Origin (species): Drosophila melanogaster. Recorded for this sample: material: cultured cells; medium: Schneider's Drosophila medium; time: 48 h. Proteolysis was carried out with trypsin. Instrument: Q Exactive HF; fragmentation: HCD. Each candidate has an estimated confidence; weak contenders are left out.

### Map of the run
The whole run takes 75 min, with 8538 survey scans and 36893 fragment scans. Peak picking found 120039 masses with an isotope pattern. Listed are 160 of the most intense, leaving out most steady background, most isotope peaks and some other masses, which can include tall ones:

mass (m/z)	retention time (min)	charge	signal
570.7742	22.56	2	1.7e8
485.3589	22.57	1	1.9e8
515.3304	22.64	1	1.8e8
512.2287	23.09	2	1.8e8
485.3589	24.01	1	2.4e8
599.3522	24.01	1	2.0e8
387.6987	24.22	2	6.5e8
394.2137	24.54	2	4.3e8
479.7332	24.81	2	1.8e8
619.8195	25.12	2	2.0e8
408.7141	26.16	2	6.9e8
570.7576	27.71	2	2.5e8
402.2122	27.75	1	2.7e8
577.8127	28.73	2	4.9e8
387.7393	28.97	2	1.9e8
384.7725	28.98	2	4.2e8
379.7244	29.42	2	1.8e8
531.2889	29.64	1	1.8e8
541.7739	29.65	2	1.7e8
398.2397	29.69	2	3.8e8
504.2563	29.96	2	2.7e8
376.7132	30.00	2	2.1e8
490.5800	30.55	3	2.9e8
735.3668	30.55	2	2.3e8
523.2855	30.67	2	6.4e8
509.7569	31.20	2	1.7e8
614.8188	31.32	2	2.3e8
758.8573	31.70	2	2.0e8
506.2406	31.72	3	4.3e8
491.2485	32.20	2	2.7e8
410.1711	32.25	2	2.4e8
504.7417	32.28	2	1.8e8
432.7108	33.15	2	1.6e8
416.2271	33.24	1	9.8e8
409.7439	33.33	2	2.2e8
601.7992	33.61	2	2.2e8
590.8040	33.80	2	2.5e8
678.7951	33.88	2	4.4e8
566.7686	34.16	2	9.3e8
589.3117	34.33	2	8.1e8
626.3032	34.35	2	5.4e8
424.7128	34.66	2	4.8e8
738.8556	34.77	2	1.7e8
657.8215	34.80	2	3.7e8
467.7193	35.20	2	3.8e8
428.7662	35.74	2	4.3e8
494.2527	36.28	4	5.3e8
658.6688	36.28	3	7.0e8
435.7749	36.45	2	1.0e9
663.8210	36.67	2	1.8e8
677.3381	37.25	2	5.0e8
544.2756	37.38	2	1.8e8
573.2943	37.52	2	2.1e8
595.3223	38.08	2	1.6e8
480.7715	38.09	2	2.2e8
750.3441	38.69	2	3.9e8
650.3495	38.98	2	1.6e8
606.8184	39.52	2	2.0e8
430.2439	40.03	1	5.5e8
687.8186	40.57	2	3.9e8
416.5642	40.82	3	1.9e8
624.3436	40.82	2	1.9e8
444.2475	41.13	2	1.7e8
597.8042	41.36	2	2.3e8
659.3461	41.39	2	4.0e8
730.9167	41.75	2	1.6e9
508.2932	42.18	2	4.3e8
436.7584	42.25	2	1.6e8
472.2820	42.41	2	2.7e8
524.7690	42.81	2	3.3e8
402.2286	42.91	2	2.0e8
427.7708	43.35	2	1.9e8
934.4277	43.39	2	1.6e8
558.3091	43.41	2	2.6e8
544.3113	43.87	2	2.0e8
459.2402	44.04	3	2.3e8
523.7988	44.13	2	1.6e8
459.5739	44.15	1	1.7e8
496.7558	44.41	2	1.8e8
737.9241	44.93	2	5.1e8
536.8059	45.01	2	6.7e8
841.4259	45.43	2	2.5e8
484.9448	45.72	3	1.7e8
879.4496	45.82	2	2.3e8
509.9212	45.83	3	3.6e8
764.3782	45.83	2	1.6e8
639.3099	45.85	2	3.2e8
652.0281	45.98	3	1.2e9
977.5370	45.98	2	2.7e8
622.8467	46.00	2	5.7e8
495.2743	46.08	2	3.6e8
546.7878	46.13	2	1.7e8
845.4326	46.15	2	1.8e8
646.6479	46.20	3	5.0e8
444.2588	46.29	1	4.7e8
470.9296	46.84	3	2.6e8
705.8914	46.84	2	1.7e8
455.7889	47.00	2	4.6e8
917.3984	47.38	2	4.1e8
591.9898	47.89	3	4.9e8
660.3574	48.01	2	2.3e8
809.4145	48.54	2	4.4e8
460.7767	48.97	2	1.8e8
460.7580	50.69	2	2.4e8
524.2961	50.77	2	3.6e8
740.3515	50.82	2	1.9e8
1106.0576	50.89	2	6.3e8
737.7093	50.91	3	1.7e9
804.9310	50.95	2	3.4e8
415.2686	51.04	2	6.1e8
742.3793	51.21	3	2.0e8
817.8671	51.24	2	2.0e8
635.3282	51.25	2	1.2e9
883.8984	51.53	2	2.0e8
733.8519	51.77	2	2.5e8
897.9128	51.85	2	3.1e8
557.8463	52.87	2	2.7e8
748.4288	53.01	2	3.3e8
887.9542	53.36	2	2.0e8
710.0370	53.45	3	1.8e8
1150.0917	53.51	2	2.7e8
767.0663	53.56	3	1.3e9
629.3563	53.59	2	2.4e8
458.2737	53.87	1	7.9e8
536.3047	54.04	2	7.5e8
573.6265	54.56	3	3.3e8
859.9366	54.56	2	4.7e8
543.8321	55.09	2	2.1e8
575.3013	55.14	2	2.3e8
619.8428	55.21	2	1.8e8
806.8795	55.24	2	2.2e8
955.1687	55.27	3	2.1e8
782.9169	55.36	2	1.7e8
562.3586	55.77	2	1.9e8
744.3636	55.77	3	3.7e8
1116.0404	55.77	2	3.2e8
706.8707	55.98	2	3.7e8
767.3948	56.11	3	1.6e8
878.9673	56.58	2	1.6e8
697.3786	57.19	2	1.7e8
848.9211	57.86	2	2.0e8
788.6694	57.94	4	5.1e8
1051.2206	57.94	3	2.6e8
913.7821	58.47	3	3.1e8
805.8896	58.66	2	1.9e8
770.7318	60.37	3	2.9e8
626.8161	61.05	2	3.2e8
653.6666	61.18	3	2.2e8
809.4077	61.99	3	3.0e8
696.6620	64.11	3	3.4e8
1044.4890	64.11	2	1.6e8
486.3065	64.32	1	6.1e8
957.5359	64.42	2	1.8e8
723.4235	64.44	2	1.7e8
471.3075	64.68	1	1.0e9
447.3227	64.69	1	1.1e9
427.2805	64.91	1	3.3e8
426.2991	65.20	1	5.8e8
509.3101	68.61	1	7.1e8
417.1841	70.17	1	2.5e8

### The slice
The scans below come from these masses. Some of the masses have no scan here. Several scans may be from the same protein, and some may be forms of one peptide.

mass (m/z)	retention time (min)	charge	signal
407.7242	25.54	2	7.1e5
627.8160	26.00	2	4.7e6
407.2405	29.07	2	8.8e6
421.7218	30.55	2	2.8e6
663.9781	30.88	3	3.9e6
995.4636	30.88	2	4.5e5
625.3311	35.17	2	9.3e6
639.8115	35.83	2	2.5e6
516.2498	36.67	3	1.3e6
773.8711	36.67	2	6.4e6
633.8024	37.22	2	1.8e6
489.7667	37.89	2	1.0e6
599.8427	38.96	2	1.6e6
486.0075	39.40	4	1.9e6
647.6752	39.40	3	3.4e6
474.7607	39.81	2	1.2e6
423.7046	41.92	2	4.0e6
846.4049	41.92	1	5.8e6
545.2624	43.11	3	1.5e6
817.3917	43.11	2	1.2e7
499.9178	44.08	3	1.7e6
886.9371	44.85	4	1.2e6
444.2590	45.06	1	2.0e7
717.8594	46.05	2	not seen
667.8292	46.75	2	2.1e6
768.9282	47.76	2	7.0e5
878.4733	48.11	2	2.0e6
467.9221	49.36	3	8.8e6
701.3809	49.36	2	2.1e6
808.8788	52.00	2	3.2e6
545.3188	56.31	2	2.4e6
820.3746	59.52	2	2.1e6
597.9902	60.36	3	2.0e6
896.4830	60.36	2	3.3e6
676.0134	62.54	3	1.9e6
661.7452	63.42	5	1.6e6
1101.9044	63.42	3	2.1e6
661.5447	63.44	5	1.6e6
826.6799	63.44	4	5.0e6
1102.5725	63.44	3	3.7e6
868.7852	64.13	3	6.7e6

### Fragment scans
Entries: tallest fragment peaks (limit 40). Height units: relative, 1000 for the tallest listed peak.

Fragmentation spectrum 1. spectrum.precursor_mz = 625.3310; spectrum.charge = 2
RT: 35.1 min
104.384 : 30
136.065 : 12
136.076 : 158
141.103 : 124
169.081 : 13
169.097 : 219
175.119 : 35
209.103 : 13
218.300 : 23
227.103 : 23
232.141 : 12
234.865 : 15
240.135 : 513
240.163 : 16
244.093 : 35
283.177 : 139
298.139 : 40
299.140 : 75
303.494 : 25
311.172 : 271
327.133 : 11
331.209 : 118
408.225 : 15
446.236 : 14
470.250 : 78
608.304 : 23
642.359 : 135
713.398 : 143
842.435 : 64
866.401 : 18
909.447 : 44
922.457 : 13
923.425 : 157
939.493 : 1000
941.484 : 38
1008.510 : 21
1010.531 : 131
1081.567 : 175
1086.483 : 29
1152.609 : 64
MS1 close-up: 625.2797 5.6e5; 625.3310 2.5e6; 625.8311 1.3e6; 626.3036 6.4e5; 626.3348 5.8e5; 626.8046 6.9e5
Annotation: 175.12 y(1) +R, 232.14 y(2) +G, 331.21 y(3) +V, 446.24 y(4) +D, 642.36 y(6) +PV, 713.40 y(7) +A, 842.44 y(8) +E, 939.49 y(9) +P, 470.25 y(9)^2, 1010.53 y(10) +A, 1081.57 y(11) +A, 1152.61 y(12) +A, 169.10 b(2) +PA, 240.14 b(3) +A, 311.17 b(4) +A, 408.23 b(5) +P, 608.30 b(7) +EA, 922.46 y(9)-NH3, 141.10 a(2), 283.18 a(4), 227.10 PE internal, 298.14 APE internal
Peptide: PAAAPEAPVDVGR [very strong]
Protein: AaRS-interacting multifunctional protein 1 (AIMP1, A1Z7K8)

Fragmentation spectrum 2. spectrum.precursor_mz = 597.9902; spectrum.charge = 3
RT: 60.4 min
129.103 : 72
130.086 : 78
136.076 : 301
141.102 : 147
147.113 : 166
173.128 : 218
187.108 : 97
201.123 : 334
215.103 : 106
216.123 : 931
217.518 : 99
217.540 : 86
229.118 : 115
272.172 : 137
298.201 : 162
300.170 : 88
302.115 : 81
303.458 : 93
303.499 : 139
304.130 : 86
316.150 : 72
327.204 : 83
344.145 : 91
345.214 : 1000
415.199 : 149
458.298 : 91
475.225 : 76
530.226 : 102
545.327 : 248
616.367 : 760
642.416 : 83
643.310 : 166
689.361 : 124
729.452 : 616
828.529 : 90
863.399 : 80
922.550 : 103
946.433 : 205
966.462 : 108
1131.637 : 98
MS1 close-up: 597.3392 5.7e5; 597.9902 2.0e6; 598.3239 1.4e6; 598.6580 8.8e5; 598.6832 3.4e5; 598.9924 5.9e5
Annotation: 147.11 y(1) +K, 345.21 y(3) +PT, 458.30 y(4) +I, 545.33 y(5) +S, 616.37 y(6) +A, 729.45 y(7) +I, 300.17 b(2) +IW, 415.20 b(3) +D, 643.31 b(5) +VE, 863.40 b(7) +YG, 129.10 y(1)-H2O, 130.09 y(1)-NH3, 327.20 y(3)-H2O, 1131.64 y(11)-H2O, 946.43 b(8)-H2O, 173.13 TV-CO internal, 187.11 DV-CO internal, 201.12 TV internal, 215.10 DV internal, 229.12 VE internal, 302.12 WD internal, 344.15 DVE internal, 530.23 WDVE internal, 136.08 Y immonium
Peptide: IWDVEYGTVIASIPTK [very strong]
Protein: Eukaryotic translation initiation factor 3 subunit I (eIF3i, O02195)

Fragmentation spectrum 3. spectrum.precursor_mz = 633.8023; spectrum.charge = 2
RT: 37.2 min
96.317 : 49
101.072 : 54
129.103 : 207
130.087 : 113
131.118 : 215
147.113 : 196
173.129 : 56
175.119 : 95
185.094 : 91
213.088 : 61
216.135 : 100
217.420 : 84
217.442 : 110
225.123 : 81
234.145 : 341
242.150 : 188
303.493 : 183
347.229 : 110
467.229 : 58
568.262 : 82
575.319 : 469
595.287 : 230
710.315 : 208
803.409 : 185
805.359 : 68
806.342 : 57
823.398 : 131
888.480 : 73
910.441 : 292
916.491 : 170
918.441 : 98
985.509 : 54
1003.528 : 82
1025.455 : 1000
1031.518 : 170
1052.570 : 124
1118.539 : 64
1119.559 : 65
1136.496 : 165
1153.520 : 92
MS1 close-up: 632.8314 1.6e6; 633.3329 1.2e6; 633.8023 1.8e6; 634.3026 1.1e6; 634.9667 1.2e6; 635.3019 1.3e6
Annotation: 175.12 y(1) +R, 467.23 y(3) +YE, 595.29 y(4) +Q, 710.32 y(5) +D, 823.40 y(6) +L, 910.44 y(7) +S, 1025.46 y(8) +D, 1153.52 y(9) +Q, 242.15 b(2) +LQ, 1136.50 y(9)-NH3, 568.26 y(9)-H2O^2, 225.12 b(2)-NH3, 101.07 Q immonium
Peptide: LQDSLDQYER [very strong]
Protein: LD33793p (Dmel\CG8379, Q7KSU3)

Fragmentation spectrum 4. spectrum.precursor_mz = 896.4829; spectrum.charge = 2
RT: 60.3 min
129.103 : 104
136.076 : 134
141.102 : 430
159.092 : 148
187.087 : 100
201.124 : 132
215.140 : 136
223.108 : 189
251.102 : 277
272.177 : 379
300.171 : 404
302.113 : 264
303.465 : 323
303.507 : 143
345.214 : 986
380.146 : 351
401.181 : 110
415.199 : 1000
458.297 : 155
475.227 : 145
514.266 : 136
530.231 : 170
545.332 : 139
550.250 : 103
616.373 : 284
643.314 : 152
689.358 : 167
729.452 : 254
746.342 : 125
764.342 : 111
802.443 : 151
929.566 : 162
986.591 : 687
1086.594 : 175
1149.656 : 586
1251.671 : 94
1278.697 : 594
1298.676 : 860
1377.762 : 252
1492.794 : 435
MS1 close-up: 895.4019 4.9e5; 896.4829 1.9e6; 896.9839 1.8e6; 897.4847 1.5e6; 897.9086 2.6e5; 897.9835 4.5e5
The same neutral mass as scan 2, at another charge and at about the same time. The peaks in common include that scan's b(2), b(3), b(5), y(3), y(4), y(5), y(6) and y(7).
Annotation: 345.21 y(3) +PTK, 458.30 y(4) +I, 545.33 y(5) +S, 616.37 y(6) +A, 729.45 y(7) +I, 929.57 y(9) +TV, 986.59 y(10) +G, 1149.66 y(11) +Y, 1278.70 y(12) +E, 1377.76 y(13) +V, 1492.79 y(14) +D, 300.17 b(2) +IW, 415.20 b(3) +D, 514.27 b(4) +V, 643.31 b(5) +E, 129.10 y(1)-H2O, 272.18 a(2), 201.12 TV internal, 302.11 WD internal, 401.18 WDV internal, 136.08 Y immonium, 159.09 W immonium
Peptide: IWDVEYGTVIASIPTK [very strong]
Protein: Eukaryotic translation initiation factor 3 subunit I (eIF3i, O02195)

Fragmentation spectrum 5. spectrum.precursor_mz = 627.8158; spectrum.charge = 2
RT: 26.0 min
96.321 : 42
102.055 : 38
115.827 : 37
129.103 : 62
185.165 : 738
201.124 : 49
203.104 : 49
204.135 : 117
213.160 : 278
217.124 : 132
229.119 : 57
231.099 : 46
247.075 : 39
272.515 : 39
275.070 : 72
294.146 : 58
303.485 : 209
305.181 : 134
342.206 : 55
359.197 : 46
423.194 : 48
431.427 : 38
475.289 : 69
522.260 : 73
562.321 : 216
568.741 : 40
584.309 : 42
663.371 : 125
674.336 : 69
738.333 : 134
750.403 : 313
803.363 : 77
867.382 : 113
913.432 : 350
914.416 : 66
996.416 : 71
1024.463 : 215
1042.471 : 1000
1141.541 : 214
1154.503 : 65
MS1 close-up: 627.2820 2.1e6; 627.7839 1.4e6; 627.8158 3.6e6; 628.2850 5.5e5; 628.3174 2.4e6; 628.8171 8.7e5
Annotation: no assignments
Peptide: no confident match
Several fragments fit a peptide of similar m/z: VGTEESEVEM[Oxidation]K, charge 2, m/z 627.28; its peaks: 294.15 y(2), 423.19 y(3), 522.26 y(4), 738.33 y(6), 867.38 y(7), 996.42 y(8)

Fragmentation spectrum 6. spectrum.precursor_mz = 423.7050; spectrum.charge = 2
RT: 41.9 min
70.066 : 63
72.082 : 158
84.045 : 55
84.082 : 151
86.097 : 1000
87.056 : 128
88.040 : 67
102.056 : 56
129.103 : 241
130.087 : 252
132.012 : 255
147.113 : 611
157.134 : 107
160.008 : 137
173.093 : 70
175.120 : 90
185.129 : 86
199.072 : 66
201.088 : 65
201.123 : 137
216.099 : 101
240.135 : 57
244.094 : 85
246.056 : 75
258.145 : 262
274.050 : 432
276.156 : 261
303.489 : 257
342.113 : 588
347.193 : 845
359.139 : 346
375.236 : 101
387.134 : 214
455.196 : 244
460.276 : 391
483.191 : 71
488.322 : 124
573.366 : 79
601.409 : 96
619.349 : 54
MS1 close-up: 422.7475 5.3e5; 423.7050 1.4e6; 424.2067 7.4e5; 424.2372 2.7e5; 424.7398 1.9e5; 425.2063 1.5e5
Annotation: 147.11 y(1) +K, 276.16 y(2) +E, 347.19 y(3) +A, 460.28 y(4) +L, 387.13 b(4), 129.10 y(1)-H2O, 130.09 y(1)-NH3, 258.15 y(2)-H2O, 359.14 a(4), 157.13 LA-CO internal, 173.09 AE-CO internal, 185.13 LA internal, 201.09 AE internal, 70.07 P immonium, 84.05 E-H2O immonium, 84.08 K-NH3 immonium, 86.10 L/I immonium, 102.06 E immonium
Peptide: AGC[+58.0055]PLAEK [strong]
Protein: Cdi4 (dap, P91654)

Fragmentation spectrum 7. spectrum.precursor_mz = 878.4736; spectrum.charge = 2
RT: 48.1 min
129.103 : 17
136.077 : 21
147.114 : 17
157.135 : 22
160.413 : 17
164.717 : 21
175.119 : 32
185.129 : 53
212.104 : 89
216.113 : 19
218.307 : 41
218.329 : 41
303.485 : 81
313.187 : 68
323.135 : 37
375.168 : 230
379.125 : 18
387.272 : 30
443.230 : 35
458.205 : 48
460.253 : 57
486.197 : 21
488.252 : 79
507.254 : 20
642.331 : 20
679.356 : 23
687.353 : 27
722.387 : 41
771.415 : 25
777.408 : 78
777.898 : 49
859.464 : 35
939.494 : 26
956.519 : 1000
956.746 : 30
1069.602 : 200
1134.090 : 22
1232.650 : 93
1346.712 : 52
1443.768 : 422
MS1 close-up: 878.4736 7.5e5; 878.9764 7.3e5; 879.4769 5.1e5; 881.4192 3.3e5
Annotation: 175.12 y(1) +R, 387.27 y(3) +VL, 859.46 y(7), 956.52 y(8) +P, 1069.60 y(9) +I, 1346.71 y(11) +NY, 1443.77 y(12) +P, 722.39 y(12)^2, 185.13 b(2) +IA, 313.19 b(3) +Q, 687.35 b(6) +PNY, 939.49 y(8)-NH3, 777.41 y(13)-H2O^2, 777.90 y(13)-NH3^2, 507.25 b(5)-NH3, 157.14 a(2), 212.10 PN internal, 375.17 PNY internal, 488.25 PNYI internal, 136.08 Y immonium
Peptide: IAQPNYIPTQQDVLR [very strong]
Protein: G protein alpha i subunit (Galphai, P20353)

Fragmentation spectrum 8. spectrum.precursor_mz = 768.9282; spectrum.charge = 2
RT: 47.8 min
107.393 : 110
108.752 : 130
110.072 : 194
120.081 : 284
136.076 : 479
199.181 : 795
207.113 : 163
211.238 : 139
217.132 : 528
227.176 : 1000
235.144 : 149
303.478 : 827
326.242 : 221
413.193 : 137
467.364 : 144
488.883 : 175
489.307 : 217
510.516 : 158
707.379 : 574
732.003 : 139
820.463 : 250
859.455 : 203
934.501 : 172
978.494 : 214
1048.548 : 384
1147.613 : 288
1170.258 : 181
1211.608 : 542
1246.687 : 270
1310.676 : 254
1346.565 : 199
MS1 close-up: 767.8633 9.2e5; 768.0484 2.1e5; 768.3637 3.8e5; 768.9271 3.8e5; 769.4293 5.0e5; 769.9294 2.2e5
Annotation: 707.38 y(6), 820.46 y(7) +L, 934.50 y(8) +N, 1211.61 y(10) +YN, 1310.68 y(11) +V, 227.18 b(2) +LI, 326.24 b(3) +V, 489.31 b(4) +Y, 1048.55 b(9), 1147.61 y(10)-CH4SO, 199.18 a(2), 136.08 Y immonium
Peptide: LIVYNNLAM[Oxidation]TQIK [very strong]
Protein: peptidylprolyl isomerase (zda, Q7K3D4)

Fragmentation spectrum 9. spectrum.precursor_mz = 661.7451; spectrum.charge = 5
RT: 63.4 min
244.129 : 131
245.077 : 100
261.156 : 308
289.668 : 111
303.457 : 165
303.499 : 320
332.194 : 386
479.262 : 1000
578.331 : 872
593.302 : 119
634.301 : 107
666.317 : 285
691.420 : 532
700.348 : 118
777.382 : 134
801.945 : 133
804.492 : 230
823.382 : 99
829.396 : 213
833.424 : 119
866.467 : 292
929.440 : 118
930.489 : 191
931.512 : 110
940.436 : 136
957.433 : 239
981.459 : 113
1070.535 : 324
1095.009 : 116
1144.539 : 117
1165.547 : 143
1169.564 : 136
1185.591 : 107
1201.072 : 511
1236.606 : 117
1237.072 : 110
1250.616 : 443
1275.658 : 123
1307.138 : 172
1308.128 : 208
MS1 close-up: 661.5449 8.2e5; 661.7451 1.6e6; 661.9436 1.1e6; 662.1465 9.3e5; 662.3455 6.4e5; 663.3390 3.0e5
Annotation: 261.16 y(2) +NK, 332.19 y(3) +A, 479.26 y(4) +F, 578.33 y(5) +V, 289.67 y(5)^2, 691.42 y(6) +L, 804.49 y(7) +L, 801.95 y(14)^2, 866.47 y(15)^2 +E, 930.49 y(16)^2 +Q, 829.40 b(7), 1070.54 b(9) +LQ, 666.32 b(11)^2 +NM[Oxidation], 1165.55 b(19)^2, 777.38 b(19)^3, 1201.07 b(20)^2 +A, 1250.62 b(21)^2 +V, 1307.14 b(22)^2 +L, 244.13 y(2)-NH3, 245.08 ED internal
Peptide: ITEAERELQNM[Oxidation]LQEDELRDAVLLVFANK selected as M+1 [very strong]
Protein: ADP ribosylation factor 4 (Arf4, P40945)

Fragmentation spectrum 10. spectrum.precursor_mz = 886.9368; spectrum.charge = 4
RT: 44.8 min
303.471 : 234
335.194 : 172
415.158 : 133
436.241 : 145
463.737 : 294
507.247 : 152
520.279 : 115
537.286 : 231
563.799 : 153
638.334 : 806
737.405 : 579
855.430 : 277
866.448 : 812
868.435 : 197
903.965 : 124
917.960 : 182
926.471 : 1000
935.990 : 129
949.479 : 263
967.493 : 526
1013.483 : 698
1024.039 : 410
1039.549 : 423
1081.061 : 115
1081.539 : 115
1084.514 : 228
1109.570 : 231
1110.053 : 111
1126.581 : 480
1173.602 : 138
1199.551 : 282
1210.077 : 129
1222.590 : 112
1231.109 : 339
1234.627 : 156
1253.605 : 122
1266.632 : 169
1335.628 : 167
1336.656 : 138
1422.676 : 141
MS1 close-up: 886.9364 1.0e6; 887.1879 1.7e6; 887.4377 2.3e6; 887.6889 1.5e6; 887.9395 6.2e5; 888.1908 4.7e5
Annotation: 335.19 y(3) +STK, 436.24 y(4) +T, 537.29 y(5) +T, 638.33 y(6) +T, 737.41 y(7) +V, 866.45 y(8) +E, 1013.48 y(9) +M[Oxidation], 507.25 y(9)^2, 1084.51 y(10) +A, 1199.55 y(11) +D, 1210.08 y(23)^2, 1253.61 y(24)^2 +S, 855.43 b(8), 926.47 b(9) +A, 463.74 b(9)^2, 1039.55 b(10) +I, 520.28 b(10)^2, 1126.58 b(11) +S, 563.80 b(11)^2, 868.44 b(16)^2, 917.96 b(17)^2 +V, 967.49 b(18)^2 +V, 1024.04 b(19)^2 +L, 1081.06 b(21)^2 +GG, 1109.57 b(22)^2 +G, 1173.60 b(23)^2 +Q, 1231.11 b(24)^2 +D, 1266.63 b(25)^2 +A, 949.48 y(9)-CH4SO, 1336.66 y(26)-H2O^2, 1222.59 b(24)-NH3^2
Peptide: TERPVNSAAISPIM[Oxidation]DHVVLGGGQDAM[Oxidation]EVTTTSTK [very strong]
Protein: Eukaryotic translation initiation factor 3 subunit I (eIF3i, O02195)

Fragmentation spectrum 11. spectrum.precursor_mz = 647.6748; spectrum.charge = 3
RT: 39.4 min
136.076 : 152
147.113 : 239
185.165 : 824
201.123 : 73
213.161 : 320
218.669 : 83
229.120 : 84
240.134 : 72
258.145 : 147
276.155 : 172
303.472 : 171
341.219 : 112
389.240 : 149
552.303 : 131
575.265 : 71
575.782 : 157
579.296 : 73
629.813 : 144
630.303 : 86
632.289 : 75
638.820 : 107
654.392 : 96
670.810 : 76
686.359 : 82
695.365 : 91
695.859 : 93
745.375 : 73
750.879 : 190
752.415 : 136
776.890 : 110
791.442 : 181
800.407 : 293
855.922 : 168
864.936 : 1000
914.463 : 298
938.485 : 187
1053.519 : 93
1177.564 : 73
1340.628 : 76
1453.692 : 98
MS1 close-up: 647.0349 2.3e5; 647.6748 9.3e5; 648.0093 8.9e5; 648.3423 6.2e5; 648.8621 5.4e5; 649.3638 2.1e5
Annotation: 147.11 y(1) +K, 276.16 y(2) +E, 389.24 y(3) +L, 552.30 y(4) +Y, 752.42 y(6) +SL, 938.49 y(8) +AD, 1053.52 y(9) +D, 575.78 y(10)^2 +P, 750.88 y(13)^2 +GRH, 800.41 y(14)^2 +V, 864.94 y(15)^2 +E, 914.46 y(16)^2 +V, 213.16 b(2) +IV, 654.39 b(6), 791.44 b(7) +H, 638.82 b(12)^2, 695.37 b(13)^2 +L, 776.89 b(14)^2 +Y, 258.15 y(2)-H2O, 855.92 y(15)-H2O^2, 629.81 b(12)-H2O^2, 630.30 b(12)-NH3^2, 686.36 b(13)-H2O^2, 185.17 a(2), 201.12 SL internal, 229.12 VE internal, 136.08 Y immonium
Peptide: IVEVGRHPDADSLYLEK [very strong]
Protein: AaRS-interacting multifunctional protein 1 (AIMP1, A1Z7K8)

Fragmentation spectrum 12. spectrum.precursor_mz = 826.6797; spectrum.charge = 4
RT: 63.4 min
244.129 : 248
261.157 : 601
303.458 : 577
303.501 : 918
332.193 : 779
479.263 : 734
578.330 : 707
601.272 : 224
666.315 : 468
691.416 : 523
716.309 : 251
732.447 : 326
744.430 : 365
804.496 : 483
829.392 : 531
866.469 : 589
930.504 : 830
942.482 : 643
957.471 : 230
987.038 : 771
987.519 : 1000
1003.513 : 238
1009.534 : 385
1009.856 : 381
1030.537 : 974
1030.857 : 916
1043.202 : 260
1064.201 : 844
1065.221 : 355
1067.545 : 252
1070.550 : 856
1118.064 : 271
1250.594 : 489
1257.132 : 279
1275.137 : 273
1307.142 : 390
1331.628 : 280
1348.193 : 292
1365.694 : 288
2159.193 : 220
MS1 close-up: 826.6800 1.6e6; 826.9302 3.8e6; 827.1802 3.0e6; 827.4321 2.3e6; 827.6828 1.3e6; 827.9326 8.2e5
Annotation: 261.16 y(2) +NK, 332.19 y(3) +A, 479.26 y(4) +F, 578.33 y(5) +V, 691.42 y(6) +L, 804.50 y(7) +L, 744.43 y(13)^2, 866.47 y(15)^2 +ED, 930.50 y(16)^2 +Q, 987.04 y(17)^2 +L, 987.52 y(25)^3, 1030.54 y(26)^3 +E, 1064.20 y(27)^3 +T, 829.39 b(7), 942.48 b(8) +L, 1070.55 b(9) +Q, 1331.63 b(11) +NM[Oxidation], 666.32 b(11)^2, 1250.59 b(21)^2, 1307.14 b(22)^2 +L, 244.13 y(2)-NH3
Peptide: ITEAERELQNM[Oxidation]LQEDELRDAVLLVFANK [very strong]
Protein: ADP ribosylation factor 4 (Arf4, P40945)

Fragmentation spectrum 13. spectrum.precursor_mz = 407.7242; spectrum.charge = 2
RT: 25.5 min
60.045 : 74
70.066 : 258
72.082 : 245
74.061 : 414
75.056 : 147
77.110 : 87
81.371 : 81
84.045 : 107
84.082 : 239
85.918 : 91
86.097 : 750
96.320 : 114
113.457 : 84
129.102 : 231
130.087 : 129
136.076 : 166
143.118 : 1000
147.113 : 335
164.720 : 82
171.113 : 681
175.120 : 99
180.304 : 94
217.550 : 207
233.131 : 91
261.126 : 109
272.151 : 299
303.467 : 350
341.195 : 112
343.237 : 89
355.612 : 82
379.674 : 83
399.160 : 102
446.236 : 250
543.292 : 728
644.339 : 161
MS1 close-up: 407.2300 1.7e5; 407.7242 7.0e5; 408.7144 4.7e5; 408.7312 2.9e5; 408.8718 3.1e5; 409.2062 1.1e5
Annotation: no assignments
Peptide: not identified

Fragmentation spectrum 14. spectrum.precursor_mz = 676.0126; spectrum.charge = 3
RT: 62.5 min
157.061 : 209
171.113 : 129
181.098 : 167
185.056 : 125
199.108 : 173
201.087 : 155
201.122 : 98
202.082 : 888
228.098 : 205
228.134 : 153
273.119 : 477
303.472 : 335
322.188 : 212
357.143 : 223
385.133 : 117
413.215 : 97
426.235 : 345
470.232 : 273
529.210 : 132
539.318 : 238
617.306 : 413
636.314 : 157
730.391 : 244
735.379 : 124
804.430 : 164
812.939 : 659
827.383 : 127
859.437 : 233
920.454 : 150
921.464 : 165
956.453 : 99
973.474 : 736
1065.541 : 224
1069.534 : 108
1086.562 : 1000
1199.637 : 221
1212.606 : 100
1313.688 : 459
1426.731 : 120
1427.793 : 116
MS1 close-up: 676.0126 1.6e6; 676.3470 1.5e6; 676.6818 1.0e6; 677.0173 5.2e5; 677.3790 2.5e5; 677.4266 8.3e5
Annotation: 413.22 y(3) +HEK, 470.23 y(4) +G, 617.31 y(5) +F, 730.39 y(6) +I, 859.44 y(7) +E, 973.47 y(8) +N, 1086.56 y(9) +L, 1199.64 y(10) +I, 1313.69 y(11) +N, 812.94 y(14)^2 +PTL, 202.08 b(2) +SN, 273.12 b(3) +A, 827.38 b(8), 956.45 y(8)-NH3, 1069.53 y(9)-NH3, 804.43 y(14)-NH3^2, 185.06 b(2)-NH3, 385.13 b(4)-NH3, 171.11 PT-CO internal, 181.10 PT-H2O internal, 199.11 PT internal, 201.09 AE internal, 228.13 LN internal, 426.24 PTLN internal, 539.32 PTLNI internal
Peptide: SNAEPTLNILNEIFGHEK [very strong]
Protein: LD33793p (Dmel\CG8379, Q7KSU3)

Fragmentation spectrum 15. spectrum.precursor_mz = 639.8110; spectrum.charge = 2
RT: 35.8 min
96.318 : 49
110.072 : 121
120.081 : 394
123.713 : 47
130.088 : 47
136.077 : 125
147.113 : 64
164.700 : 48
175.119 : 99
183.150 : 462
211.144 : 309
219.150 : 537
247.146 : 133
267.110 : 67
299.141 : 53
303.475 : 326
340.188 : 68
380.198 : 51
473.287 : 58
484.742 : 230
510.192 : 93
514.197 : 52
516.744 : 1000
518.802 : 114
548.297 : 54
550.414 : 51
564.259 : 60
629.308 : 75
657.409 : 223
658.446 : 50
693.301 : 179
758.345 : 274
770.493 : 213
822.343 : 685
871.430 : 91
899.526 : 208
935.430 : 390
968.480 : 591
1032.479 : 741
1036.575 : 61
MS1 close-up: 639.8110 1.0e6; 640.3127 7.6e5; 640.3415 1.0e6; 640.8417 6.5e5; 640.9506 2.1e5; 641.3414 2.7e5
Annotation: 175.12 y(1) +R, 564.26 y(4) +M[Oxidation]QN, 693.30 y(5) +E, 822.34 y(6) +E, 935.43 y(7) +L, 1032.48 y(8) +P, 516.74 y(8)^2, 247.15 b(2) +FV, 758.35 y(6)-CH4SO, 871.43 y(7)-CH4SO, 968.48 y(8)-CH4SO, 484.74 y(8)-CH4SO^2, 219.15 a(2), 183.15 PL-CO internal, 211.14 PL internal, 340.19 PLE internal, 120.08 F immonium
Peptide: FVPLEEM[Oxidation]QNR [very strong]
Protein: AaRS-interacting multifunctional protein 1 (AIMP1, A1Z7K8)
Likely interfering peptide: NEHEIAILGQR, charge 2, m/z 640.34; its peaks: 473.29 y(4), 510.19 b(4), 657.41 y(6), 770.49 y(7)

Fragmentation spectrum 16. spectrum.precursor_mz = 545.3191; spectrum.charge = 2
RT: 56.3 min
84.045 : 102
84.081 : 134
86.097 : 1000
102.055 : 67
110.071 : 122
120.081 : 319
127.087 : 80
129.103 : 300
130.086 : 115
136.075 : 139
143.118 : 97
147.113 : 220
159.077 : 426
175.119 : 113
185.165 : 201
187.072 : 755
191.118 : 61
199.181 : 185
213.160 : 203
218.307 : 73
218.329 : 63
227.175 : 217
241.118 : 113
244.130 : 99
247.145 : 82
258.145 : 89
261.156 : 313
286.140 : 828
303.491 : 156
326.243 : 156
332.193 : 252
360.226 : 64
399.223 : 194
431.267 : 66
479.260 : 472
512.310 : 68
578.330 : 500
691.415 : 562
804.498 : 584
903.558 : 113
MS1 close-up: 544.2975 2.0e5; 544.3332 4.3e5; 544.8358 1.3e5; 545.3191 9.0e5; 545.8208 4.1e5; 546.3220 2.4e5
Relative to scan 12, this peptide measures about 2214.07 Da lighter. Recurring here: scan 12's y(2), y(3), y(4), y(5), y(6) and y(7).
Annotation: 147.11 y(1) +K, 261.16 y(2) +N, 332.19 y(3) +A, 479.26 y(4) +F, 578.33 y(5) +V, 691.42 y(6) +L, 804.50 y(7) +L, 903.56 y(8) +V, 187.07 b(2) +DA, 286.14 b(3) +V, 399.22 b(4) +L, 512.31 b(5) +L, 129.10 y(1)-H2O, 130.09 y(1)-NH3, 244.13 y(2)-NH3, 159.08 a(2), 258.15 a(3), 185.17 VL-CO internal, 199.18 LL-CO internal, 213.16 VL internal, 227.18 LL internal, 247.15 VF internal, 326.24 VLL internal, 360.23 LVF internal, 431.27 LVFA internal, 84.08 K-NH3 immonium, 86.10 L/I immonium, 120.08 F immonium
Peptide: DAVLLVFANK [very strong]
Protein: ADP ribosylation factor 4 (Arf4, P40945)

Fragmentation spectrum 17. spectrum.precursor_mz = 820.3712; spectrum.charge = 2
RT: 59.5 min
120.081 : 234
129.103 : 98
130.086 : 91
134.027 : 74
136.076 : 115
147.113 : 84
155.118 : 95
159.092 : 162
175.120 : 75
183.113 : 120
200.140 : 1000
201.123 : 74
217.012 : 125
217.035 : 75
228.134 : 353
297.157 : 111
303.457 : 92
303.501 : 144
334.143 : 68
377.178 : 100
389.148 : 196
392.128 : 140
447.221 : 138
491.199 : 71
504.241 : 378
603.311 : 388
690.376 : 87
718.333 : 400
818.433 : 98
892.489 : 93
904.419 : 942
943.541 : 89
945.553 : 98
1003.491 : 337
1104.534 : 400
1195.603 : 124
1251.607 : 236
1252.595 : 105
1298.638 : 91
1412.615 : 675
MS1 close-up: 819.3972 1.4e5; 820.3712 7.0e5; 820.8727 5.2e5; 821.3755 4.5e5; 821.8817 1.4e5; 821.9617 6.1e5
Annotation: 147.11 y(1) +K, 447.22 y(4) +GQD, 504.24 y(5) +G, 603.31 y(6) +V, 718.33 y(7) +D, 904.42 y(8) +W, 1003.49 y(9) +V, 1104.53 y(10) +T, 1251.61 y(11) +F, 1412.62 y(12) +C[+58.0055], 228.13 b(2) +NI, 389.15 b(3) +C[+58.0055], 129.10 y(1)-H2O, 130.09 y(1)-NH3, 200.14 a(2), 183.11 TV-H2O internal, 201.12 TV internal, 120.08 F immonium, 159.09 W immonium
Peptide: NIC[+58.0055]FTVWDVGGQDK [strong]
Protein: ADP ribosylation factor 4 (Arf4, P40945)

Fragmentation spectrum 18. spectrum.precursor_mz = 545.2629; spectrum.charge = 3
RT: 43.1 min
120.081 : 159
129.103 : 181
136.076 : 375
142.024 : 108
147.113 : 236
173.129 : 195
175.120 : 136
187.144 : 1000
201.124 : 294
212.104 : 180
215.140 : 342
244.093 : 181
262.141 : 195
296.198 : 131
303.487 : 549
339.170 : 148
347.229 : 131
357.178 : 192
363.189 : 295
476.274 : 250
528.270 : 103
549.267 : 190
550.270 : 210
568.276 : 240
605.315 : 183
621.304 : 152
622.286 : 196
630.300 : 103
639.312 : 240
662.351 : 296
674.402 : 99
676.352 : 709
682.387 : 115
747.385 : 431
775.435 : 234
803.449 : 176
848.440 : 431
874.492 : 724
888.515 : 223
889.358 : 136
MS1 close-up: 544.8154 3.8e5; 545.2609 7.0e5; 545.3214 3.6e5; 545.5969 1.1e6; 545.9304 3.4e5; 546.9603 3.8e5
Annotation: 147.11 y(1) +K, 262.14 y(2) +D, 363.19 y(3) +T, 476.27 y(4) +L, 605.32 y(5) +E, 676.35 y(6) +A, 747.39 y(7) +A, 848.44 y(8) +T, 244.09 b(2) +QD, 357.18 b(3) +L, 568.28 b(5) +PN, 639.31 b(6) +A, 129.10 y(1)-H2O, 630.30 y(12)-H2O^2, 339.17 b(3)-H2O, 550.27 b(5)-H2O, 621.30 b(6)-H2O, 622.29 b(6)-NH3, 187.14 LT-CO internal, 212.10 PN internal, 215.14 LT internal
Peptide: QDLPNAM[Oxidation]TAAELTDK [very strong]
Protein: ADP ribosylation factor 4 (Arf4, P40945)

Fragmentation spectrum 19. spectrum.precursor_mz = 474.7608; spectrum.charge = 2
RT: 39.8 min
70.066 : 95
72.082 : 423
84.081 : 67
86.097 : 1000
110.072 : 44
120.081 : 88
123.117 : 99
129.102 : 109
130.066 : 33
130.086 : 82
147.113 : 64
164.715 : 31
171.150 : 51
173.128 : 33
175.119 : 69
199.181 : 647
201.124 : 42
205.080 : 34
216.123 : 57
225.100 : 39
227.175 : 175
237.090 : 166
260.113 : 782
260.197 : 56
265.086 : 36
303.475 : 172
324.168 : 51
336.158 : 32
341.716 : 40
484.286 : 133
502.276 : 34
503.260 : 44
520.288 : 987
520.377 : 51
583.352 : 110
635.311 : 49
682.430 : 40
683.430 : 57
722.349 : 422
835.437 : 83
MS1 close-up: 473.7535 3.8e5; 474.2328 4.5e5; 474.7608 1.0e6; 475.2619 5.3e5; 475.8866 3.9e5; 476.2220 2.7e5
Annotation: 175.12 y(1) +R, 520.29 y(4) +PTF, 635.31 y(5) +D, 722.35 y(6) +S, 835.44 y(7) +L, 227.18 b(2) +LL, 502.28 y(4)-H2O, 503.26 y(4)-NH3, 199.18 a(2), 173.13 LS-CO internal, 201.12 LS internal, 70.07 P immonium, 86.10 L/I immonium, 120.08 F immonium
Peptide: LLSDPTFR [very strong]
Protein: LD33793p (Dmel\CG8379, Q7KSU3)

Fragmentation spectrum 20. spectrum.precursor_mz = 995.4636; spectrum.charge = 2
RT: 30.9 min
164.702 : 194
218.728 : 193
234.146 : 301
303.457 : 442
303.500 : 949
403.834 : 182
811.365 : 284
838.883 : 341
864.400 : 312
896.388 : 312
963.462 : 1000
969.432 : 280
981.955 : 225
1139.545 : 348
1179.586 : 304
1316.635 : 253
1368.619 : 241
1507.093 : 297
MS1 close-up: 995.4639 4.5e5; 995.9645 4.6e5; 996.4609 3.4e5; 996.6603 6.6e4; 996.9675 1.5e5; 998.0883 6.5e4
Annotation: 234.15 y(2) +SK, 1179.59 y(11), 1316.64 y(12) +H, 838.88 y(16)^2, 896.39 y(17)^2 +D, 811.37 b(8), 969.43 b(10) +SA, 1139.55 b(12) +GI, 1368.62 b(14) +ND, 864.40 y(17)-CH4SO^2
Peptide: VVDSGTDHSAGINDM[Oxidation]QLSK [strong]
Protein: Eukaryotic translation initiation factor 3 subunit I (eIF3i, O02195)

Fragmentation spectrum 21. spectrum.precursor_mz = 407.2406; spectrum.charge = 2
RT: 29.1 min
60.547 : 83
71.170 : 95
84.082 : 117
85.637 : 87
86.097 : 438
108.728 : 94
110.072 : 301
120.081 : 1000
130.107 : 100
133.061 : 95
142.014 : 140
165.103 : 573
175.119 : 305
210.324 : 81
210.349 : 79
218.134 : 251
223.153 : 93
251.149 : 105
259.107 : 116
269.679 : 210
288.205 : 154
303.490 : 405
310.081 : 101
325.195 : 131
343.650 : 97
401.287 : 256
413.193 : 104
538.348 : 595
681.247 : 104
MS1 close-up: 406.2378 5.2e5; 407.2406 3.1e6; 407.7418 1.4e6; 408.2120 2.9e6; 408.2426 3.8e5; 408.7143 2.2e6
Annotation: 175.12 y(1) +R, 288.21 y(2) +L, 401.29 y(3) +I, 413.19 b(4), 86.10 L/I immonium, 110.07 H immonium, 120.08 F immonium
Peptide: AGHFILR [weak] or AGFHILR [very weak]
These differ by one swap of neighbours.
Protein: LD21943p (CG13372, Q9I7Z8), if the peptide is right

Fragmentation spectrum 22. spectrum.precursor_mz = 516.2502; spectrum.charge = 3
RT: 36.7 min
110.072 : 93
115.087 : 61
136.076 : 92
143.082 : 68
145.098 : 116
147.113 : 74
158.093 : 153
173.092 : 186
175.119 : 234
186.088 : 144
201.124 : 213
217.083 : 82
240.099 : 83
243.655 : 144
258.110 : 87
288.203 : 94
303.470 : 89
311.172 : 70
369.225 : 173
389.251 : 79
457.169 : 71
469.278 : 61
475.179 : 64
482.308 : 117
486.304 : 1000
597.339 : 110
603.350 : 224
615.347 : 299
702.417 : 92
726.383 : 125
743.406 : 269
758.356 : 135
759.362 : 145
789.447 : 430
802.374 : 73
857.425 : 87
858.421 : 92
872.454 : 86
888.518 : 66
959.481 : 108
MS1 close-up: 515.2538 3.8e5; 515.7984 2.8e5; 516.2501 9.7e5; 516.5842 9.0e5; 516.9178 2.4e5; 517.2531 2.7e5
Annotation: 175.12 y(1) +R, 288.20 y(2) +L, 389.25 y(3) +T, 486.30 y(4) +P, 243.66 y(4)^2, 615.35 y(5) +E, 743.41 y(6) +Q, 872.45 y(7) +E, 959.48 y(8) +S, 186.09 b(2) +NA, 475.18 b(5) +DSS, 469.28 y(4)-NH3, 597.34 y(5)-H2O, 726.38 y(6)-NH3, 457.17 b(5)-H2O, 158.09 a(2), 201.12 SL internal, 217.08 SE internal, 240.10 EQ-H2O internal, 258.11 EQ internal
Peptide: NADSSLSEQEPTLR [very strong]
Protein: Eukaryotic translation initiation factor 3 subunit I (eIF3i, O02195)

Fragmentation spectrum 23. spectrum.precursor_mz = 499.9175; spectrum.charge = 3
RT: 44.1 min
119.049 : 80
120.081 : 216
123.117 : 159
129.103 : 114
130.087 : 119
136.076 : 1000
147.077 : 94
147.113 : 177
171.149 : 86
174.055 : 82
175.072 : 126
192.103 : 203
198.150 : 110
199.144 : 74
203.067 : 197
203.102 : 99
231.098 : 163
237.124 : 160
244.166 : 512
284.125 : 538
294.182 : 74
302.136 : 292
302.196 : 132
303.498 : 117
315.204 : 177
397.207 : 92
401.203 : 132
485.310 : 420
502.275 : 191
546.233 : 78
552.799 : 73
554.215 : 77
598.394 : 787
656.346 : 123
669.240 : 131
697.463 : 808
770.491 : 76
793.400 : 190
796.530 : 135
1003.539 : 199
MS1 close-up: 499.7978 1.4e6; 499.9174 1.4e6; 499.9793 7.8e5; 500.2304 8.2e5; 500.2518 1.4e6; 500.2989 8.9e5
Annotation: 147.11 y(1) +K, 294.18 y(2) +F, 656.35 y(5) +TNF, 793.40 y(6) +H, 397.21 y(6)^2, 1003.54 y(8) +PL, 502.28 y(8)^2, 552.80 y(9)^2 +T, 129.10 y(1)-H2O, 130.09 y(1)-NH3, 237.12 a(2), 120.08 F immonium, 136.08 Y immonium
Peptide: YTETPLHTNFFK [very strong]
Protein: LD33793p (Dmel\CG8379, Q7KSU3)
Likely interfering peptide: DSVVIGLAPK, charge 2, m/z 499.80; its peaks: 203.07 b(2), 244.17 y(2), 302.14 b(3), 315.20 y(3), 401.20 b(4), 485.31 y(5), 598.39 y(6), 697.46 y(7), 796.53 y(8)

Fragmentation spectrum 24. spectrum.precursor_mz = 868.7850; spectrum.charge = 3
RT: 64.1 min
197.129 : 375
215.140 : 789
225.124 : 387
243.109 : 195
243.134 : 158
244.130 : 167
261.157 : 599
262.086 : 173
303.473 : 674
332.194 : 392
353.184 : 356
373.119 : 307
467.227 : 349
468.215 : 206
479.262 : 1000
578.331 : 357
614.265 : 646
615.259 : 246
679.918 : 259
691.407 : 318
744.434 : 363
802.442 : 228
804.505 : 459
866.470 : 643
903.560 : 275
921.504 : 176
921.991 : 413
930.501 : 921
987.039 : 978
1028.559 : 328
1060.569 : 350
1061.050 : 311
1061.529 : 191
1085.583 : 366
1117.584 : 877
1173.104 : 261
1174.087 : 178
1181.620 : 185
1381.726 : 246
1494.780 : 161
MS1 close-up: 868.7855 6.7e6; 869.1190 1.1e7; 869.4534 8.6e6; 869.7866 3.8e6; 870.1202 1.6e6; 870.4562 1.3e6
Against scan 12, this peptide measures about 699.36 Da lighter. The peaks in common include scan 12's y(4), y(5), y(6), y(7), y(13)^2, y(15)^2, y(16)^2 and y(17)^2.
Annotation: 261.16 y(2) +NK, 332.19 y(3) +A, 479.26 y(4) +F, 578.33 y(5) +V, 691.41 y(6) +L, 804.51 y(7) +L, 903.56 y(8) +V, 679.92 y(12)^2, 744.43 y(13)^2 +E, 866.47 y(15)^2 +ED, 930.50 y(16)^2 +Q, 987.04 y(17)^2 +L, 1060.57 y(18)^2 +M[Oxidation], 1117.58 y(19)^2 +N, 1181.62 y(20)^2 +Q, 243.13 b(2) +EL, 244.13 y(2)-NH3, 921.50 y(16)-H2O^2, 921.99 y(16)-NH3^2, 1028.56 y(18)-CH4SO^2, 1085.58 y(19)-CH4SO^2, 1173.10 y(20)-NH3^2, 225.12 b(2)-H2O, 353.18 b(3)-H2O, 467.23 b(4)-H2O, 468.22 b(4)-NH3, 614.27 b(5)-H2O, 215.14 a(2), 243.11 QN internal, 262.09 NM[Oxidation] internal
Peptide: ELQNM[Oxidation]LQEDELRDAVLLVFANK [very strong]
Protein: ADP ribosylation factor 4 (Arf4, P40945)

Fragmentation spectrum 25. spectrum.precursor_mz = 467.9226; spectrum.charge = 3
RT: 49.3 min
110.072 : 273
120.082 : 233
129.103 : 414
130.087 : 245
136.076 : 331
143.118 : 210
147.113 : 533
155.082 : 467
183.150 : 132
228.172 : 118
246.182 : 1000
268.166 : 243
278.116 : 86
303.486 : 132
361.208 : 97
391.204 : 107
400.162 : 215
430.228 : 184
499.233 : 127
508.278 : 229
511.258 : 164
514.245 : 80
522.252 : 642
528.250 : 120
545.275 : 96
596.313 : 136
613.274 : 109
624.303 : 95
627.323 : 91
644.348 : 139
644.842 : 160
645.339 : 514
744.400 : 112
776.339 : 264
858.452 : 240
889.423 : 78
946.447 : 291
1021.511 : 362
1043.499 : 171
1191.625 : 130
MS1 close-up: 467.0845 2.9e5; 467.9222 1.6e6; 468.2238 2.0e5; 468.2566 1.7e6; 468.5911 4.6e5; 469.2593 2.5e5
Annotation: 147.11 y(1) +K, 246.18 y(2) +V, 361.21 y(3) +D, 508.28 y(4) +F, 645.34 y(5) +H, 744.40 y(6) +V, 858.45 y(7) +N, 1021.51 y(8) +Y, 511.26 y(8)^2, 1191.63 y(10) +GI, 596.31 y(10)^2, 644.84 y(11)^2 +P, 430.23 y(11)^3, 268.17 b(3) +IPG, 129.10 y(1)-H2O, 130.09 y(1)-NH3, 228.17 y(2)-H2O, 627.32 y(5)-H2O, 183.15 a(2), 155.08 PG internal, 278.12 YN internal, 400.16 HFD internal, 499.23 VHFD internal, 514.25 YNVH internal, 545.28 PGIYN internal, 110.07 H immonium, 120.08 F immonium, 136.08 Y immonium
Peptide: IPGIYNVHFDVK [very strong]
Protein: AT13539p (BcDNA:AT13539, Q9VPP7)

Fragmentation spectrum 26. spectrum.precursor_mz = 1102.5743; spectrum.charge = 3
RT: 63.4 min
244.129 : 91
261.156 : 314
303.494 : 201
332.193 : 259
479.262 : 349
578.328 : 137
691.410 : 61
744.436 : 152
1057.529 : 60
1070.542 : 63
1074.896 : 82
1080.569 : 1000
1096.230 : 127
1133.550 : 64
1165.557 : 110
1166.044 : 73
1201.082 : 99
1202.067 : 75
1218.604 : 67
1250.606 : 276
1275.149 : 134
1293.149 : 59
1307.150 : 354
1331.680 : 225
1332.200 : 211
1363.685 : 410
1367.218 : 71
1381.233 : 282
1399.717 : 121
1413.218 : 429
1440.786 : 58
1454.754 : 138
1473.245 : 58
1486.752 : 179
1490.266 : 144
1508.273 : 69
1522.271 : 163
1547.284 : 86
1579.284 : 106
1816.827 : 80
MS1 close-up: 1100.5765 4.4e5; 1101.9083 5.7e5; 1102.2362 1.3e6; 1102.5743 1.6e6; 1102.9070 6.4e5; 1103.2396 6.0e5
Annotation: 261.16 y(2) +NK, 332.19 y(3) +A, 479.26 y(4) +F, 578.33 y(5) +V, 691.41 y(6) +L, 744.44 y(13)^2, 1070.54 b(9), 1816.83 b(15), 1165.56 b(19)^2, 1201.08 b(20)^2 +A, 1250.61 b(21)^2 +V, 1307.15 b(22)^2 +L, 1363.69 b(23)^2 +L, 1413.22 b(24)^2 +V, 1486.75 b(25)^2 +F, 1522.27 b(26)^2 +A, 1579.28 b(27)^2 +N, 244.13 y(2)-NH3, 1080.57 prec-CH4SO^3, 1096.23 prec-NH3^3
Peptide: ITEAERELQNM[Oxidation]LQEDELRDAVLLVFANK selected as M+2 [strong]
Protein: ADP ribosylation factor 4 (Arf4, P40945)

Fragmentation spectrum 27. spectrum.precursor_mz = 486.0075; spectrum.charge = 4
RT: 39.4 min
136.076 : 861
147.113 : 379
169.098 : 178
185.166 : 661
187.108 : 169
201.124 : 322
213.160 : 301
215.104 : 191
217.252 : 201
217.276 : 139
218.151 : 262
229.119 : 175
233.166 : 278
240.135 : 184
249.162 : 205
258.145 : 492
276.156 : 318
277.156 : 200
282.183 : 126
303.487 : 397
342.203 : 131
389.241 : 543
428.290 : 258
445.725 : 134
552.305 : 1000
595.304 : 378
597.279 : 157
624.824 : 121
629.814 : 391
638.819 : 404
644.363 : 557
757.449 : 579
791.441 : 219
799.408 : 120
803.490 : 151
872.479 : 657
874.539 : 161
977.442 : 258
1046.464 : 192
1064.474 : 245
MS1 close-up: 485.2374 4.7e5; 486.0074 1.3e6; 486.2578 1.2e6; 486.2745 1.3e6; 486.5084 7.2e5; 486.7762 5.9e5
Same neutral mass as scan 11, in a different charge state and at about the same time. The peaks in common include that scan's b(2), b(12)^2, y(1), y(2), y(3) and y(4).
Annotation: 147.11 y(1) +K, 276.16 y(2) +E, 389.24 y(3) +L, 552.31 y(4) +Y, 213.16 b(2) +IV, 342.20 b(3) +E, 595.30 b(11)^2, 638.82 b(12)^2 +S, 258.15 y(2)-H2O, 629.81 b(12)-H2O^2, 185.17 a(2), 201.12 SL internal, 229.12 VE internal, 249.16 LY-CO internal, 277.16 LY internal, 136.08 Y immonium
Peptide: IVEVGRHPDADSLYLEK [very strong]
Protein: AaRS-interacting multifunctional protein 1 (AIMP1, A1Z7K8)
Likely interfering peptide: VDLSEPLAK, charge 2, m/z 486.27; its peaks: 215.10 b(2), 218.15 y(2), 428.29 y(4), 644.36 y(6), 757.45 y(7), 872.48 y(8)

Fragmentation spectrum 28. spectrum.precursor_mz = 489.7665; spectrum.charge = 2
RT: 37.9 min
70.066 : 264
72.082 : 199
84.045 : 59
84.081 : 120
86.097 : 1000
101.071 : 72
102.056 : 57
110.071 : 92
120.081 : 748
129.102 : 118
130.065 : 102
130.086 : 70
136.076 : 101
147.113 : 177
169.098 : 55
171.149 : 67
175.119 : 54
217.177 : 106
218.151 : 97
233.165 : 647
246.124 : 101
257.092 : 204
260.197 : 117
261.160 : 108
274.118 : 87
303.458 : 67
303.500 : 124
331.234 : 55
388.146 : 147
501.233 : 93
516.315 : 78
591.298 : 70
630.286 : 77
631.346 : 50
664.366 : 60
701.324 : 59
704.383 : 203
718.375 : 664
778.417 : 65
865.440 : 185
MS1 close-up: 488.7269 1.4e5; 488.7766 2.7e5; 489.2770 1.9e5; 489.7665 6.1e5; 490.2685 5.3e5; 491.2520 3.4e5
Annotation: 147.11 y(1) +K, 218.15 y(2) +A, 331.23 y(3) +L, 516.32 y(5) +NA, 631.35 y(6) +D, 718.38 y(7) +S, 865.44 y(8) +F, 261.16 b(2) +LF, 129.10 y(1)-H2O, 130.09 y(1)-NH3, 630.29 b(6)-H2O, 233.17 a(2), 388.15 SDNA internal, 84.08 K-NH3 immonium, 86.10 L/I immonium, 120.08 F immonium
Peptide: LFSDNALAK [very strong]
Protein: tRNA (32-2'-O)-methyltransferase regulator THADA (THADA, Q9VWB9)

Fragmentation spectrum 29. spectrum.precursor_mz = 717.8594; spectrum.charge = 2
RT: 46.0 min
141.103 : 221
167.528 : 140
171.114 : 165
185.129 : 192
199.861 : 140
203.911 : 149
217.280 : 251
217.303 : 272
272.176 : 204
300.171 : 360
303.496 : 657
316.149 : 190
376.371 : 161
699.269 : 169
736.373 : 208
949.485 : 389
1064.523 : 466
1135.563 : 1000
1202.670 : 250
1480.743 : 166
Annotation: 736.37 y(6), 949.49 y(9) +GGV, 1064.52 y(10) +D, 1135.56 y(11) +A, 300.17 b(2) +LW, 272.18 a(2)
Peptide: LWADGGVQQSFAR [strong]
Protein: G protein alpha i subunit (Galphai, P20353)

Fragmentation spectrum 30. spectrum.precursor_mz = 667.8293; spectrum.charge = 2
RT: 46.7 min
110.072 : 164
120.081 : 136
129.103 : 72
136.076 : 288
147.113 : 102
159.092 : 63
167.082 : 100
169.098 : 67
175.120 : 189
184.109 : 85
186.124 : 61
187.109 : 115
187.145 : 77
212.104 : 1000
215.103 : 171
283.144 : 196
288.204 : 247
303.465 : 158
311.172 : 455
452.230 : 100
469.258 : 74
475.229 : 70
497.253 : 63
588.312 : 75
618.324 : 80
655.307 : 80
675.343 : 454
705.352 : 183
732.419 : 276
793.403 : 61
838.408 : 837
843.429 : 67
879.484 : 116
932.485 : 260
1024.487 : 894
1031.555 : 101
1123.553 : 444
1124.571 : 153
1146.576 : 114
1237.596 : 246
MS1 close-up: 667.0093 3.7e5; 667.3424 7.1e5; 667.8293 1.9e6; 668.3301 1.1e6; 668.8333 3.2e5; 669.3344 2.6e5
Annotation: 175.12 y(1) +R, 475.23 y(4) +NGE, 588.31 y(5) +L, 675.34 y(6) +S, 838.41 y(7) +Y, 1024.49 y(8) +W, 1123.55 y(9) +V, 1237.60 y(10) +N, 212.10 b(2) +PN, 311.17 b(3) +V, 497.25 b(4) +W, 184.11 a(2), 469.26 a(4), 136.08 Y immonium, 159.09 W immonium
Peptide: PNVWYSLNGER [very strong]
Protein: Eukaryotic translation initiation factor 3 subunit I (eIF3i, O02195)

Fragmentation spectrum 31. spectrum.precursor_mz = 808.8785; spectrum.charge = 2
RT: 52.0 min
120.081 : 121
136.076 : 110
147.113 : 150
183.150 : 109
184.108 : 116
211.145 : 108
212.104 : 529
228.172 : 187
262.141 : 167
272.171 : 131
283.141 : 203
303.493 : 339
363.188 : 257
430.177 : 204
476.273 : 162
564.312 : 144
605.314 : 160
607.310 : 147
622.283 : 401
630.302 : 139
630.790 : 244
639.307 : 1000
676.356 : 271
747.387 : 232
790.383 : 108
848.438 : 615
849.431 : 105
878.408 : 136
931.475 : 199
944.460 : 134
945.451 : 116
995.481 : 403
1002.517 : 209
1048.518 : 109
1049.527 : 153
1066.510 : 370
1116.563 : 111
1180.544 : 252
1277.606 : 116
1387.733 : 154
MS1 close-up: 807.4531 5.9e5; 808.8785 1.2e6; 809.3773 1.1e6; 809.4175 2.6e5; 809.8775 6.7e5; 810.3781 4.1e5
Compared with scan 18, the neutral mass is about 17.02 Da lighter. Recurring here: that scan's y(1), y(2), y(3), y(4), y(5), y(6), y(7) and y(8). Moved by the same mass: that scan's b(6) to 622.28.
Annotation: 147.11 y(1) +K, 262.14 y(2) +D, 363.19 y(3) +T, 476.27 y(4) +L, 605.31 y(5) +E, 676.36 y(6) +A, 747.39 y(7) +A, 848.44 y(8) +T, 995.48 y(9) +M[Oxidation], 1066.51 y(10) +A, 1180.54 y(11) +N, 1277.61 y(12) +P, 639.31 y(12)^2, 622.28 b(6), 931.48 y(9)-CH4SO, 1002.52 y(10)-CH4SO, 1116.56 y(11)-CH4SO, 607.31 y(12)-CH4SO^2, 630.30 y(12)-H2O^2, 630.79 y(12)-NH3^2, 183.15 LP-CO internal, 184.11 PN-CO internal, 211.15 LP internal, 212.10 PN internal, 283.14 PNA internal, 430.18 PNAM[Oxidation] internal
Peptide: [Gln->pyro-Glu]-QDLPNAM[Oxidation]TAAELTDK [very strong]
Protein: ADP ribosylation factor 4 (Arf4, P40945)

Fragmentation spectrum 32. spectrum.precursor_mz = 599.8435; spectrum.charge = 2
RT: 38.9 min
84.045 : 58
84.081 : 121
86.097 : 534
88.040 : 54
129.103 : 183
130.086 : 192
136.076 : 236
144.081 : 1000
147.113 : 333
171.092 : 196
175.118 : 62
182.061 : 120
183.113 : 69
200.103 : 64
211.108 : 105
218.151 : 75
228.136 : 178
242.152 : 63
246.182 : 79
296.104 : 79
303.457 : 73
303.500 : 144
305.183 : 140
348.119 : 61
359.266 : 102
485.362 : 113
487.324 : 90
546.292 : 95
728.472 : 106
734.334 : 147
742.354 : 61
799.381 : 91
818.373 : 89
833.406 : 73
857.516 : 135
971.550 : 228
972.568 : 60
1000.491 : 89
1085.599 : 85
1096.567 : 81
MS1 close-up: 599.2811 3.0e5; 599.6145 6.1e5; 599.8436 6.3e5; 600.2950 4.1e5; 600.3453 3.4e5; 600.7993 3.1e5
Annotation: 147.11 y(1) +K, 246.18 y(2) +V, 359.27 y(3) +L, 487.32 y(4) +Q, 728.47 y(6) +QL, 857.52 y(7) +E, 971.55 y(8) +N, 1085.60 y(9) +N, 228.14 b(2) +LN, 129.10 y(1)-H2O, 130.09 y(1)-NH3, 211.11 b(2)-NH3, 84.05 E-H2O immonium, 84.08 K-NH3 immonium, 86.10 L/I immonium
Peptide: LNNEQLQLVK [very strong]
Protein: LD33793p (Dmel\CG8379, Q7KSU3)

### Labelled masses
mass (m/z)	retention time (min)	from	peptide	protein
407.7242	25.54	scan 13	unlabelled	-
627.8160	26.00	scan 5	unlabelled	-
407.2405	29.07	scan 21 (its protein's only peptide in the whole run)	AGHFILR (uncertain)	LD21943p (Q9I7Z8), if the peptide is right (rests on one peptide)
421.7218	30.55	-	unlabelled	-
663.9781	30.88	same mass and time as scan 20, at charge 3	VVDSGTDHSAGINDM[Oxidation]QLSK	eIF3i
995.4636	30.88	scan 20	VVDSGTDHSAGINDM[Oxidation]QLSK	eIF3i
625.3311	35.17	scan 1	PAAAPEAPVDVGR	AIMP1
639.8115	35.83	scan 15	FVPLEEM[Oxidation]QNR	AIMP1
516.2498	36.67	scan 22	NADSSLSEQEPTLR	eIF3i
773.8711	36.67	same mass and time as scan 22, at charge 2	NADSSLSEQEPTLR	eIF3i
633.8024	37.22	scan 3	LQDSLDQYER	LD33793p (Q7KSU3)
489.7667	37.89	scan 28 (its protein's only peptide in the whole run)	LFSDNALAK	THADA (rests on one peptide)
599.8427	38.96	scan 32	LNNEQLQLVK	LD33793p (Q7KSU3)
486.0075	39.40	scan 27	IVEVGRHPDADSLYLEK	AIMP1
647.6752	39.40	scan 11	IVEVGRHPDADSLYLEK	AIMP1
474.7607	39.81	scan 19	LLSDPTFR	LD33793p (Q7KSU3)
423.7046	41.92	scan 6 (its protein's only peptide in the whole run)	AGC[+58.0055]PLAEK	dap (rests on one peptide)
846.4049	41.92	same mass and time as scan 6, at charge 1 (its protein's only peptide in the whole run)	AGC[+58.0055]PLAEK	dap (rests on one peptide)
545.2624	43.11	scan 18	QDLPNAM[Oxidation]TAAELTDK	Arf4
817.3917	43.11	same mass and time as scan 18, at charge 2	QDLPNAM[Oxidation]TAAELTDK	Arf4
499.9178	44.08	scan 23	YTETPLHTNFFK	LD33793p (Q7KSU3)
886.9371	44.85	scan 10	TERPVNSAAISPIM[Oxidation]DHVVLGGGQDAM[Oxidation]EVTTTSTK	eIF3i
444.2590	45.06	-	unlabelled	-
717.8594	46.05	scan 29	LWADGGVQQSFAR	Galphai
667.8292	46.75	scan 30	PNVWYSLNGER	eIF3i
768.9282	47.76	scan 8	LIVYNNLAM[Oxidation]TQIK	zda
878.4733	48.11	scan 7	IAQPNYIPTQQDVLR	Galphai
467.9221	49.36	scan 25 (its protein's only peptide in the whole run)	IPGIYNVHFDVK	AT13539p (Q9VPP7) (rests on one peptide)
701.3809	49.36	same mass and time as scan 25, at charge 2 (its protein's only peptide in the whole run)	IPGIYNVHFDVK	AT13539p (Q9VPP7) (rests on one peptide)
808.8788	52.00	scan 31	[Gln->pyro-Glu]-QDLPNAM[Oxidation]TAAELTDK	Arf4
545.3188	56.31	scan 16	DAVLLVFANK	Arf4
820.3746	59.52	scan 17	NIC[+58.0055]FTVWDVGGQDK	Arf4
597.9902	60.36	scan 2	IWDVEYGTVIASIPTK	eIF3i
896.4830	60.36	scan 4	IWDVEYGTVIASIPTK	eIF3i
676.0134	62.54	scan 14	SNAEPTLNILNEIFGHEK	LD33793p (Q7KSU3)
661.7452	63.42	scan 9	ITEAERELQNM[Oxidation]LQEDELRDAVLLVFANK selected as M+1	Arf4
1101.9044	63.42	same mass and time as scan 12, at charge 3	ITEAERELQNM[Oxidation]LQEDELRDAVLLVFANK	Arf4
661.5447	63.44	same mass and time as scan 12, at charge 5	ITEAERELQNM[Oxidation]LQEDELRDAVLLVFANK	Arf4
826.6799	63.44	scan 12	ITEAERELQNM[Oxidation]LQEDELRDAVLLVFANK	Arf4
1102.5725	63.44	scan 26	ITEAERELQNM[Oxidation]LQEDELRDAVLLVFANK selected as M+2	Arf4
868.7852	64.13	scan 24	ELQNM[Oxidation]LQEDELRDAVLLVFANK	Arf4

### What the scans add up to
- Scans 1, 11, 15 and 27: 3 peptides of AaRS-interacting multifunctional protein 1 (AIMP1, A1Z7K8). These scans cover residues 153-165, 173-189 and 207-216 of its 323 residues.
- Scans 2, 4, 10, 20, 22 and 30: 5 peptides of Eukaryotic translation initiation factor 3 subunit I (eIF3i, O02195). These scans cover residues 34-44, 78-93, 129-142, 182-200 and 230-263 of its 326 residues.
- Scans 3, 14, 19, 23 and 32: 5 peptides of LD33793p (Dmel\CG8379, Q7KSU3). These scans cover residues 60-69, 110-127, 190-197 and 624-645 of its 707 residues.
- Scans 7 and 29: 2 peptides of G protein alpha i subunit (Galphai, P20353). These scans cover residues 131-143 and 163-177 of its 355 residues.
- Scans 9, 12, 16, 17, 18, 24, 26 and 31: 5 peptides of ADP ribosylation factor 4 (Arf4, P40945). These scans cover residues 60-73 and 100-142 of its 180 residues.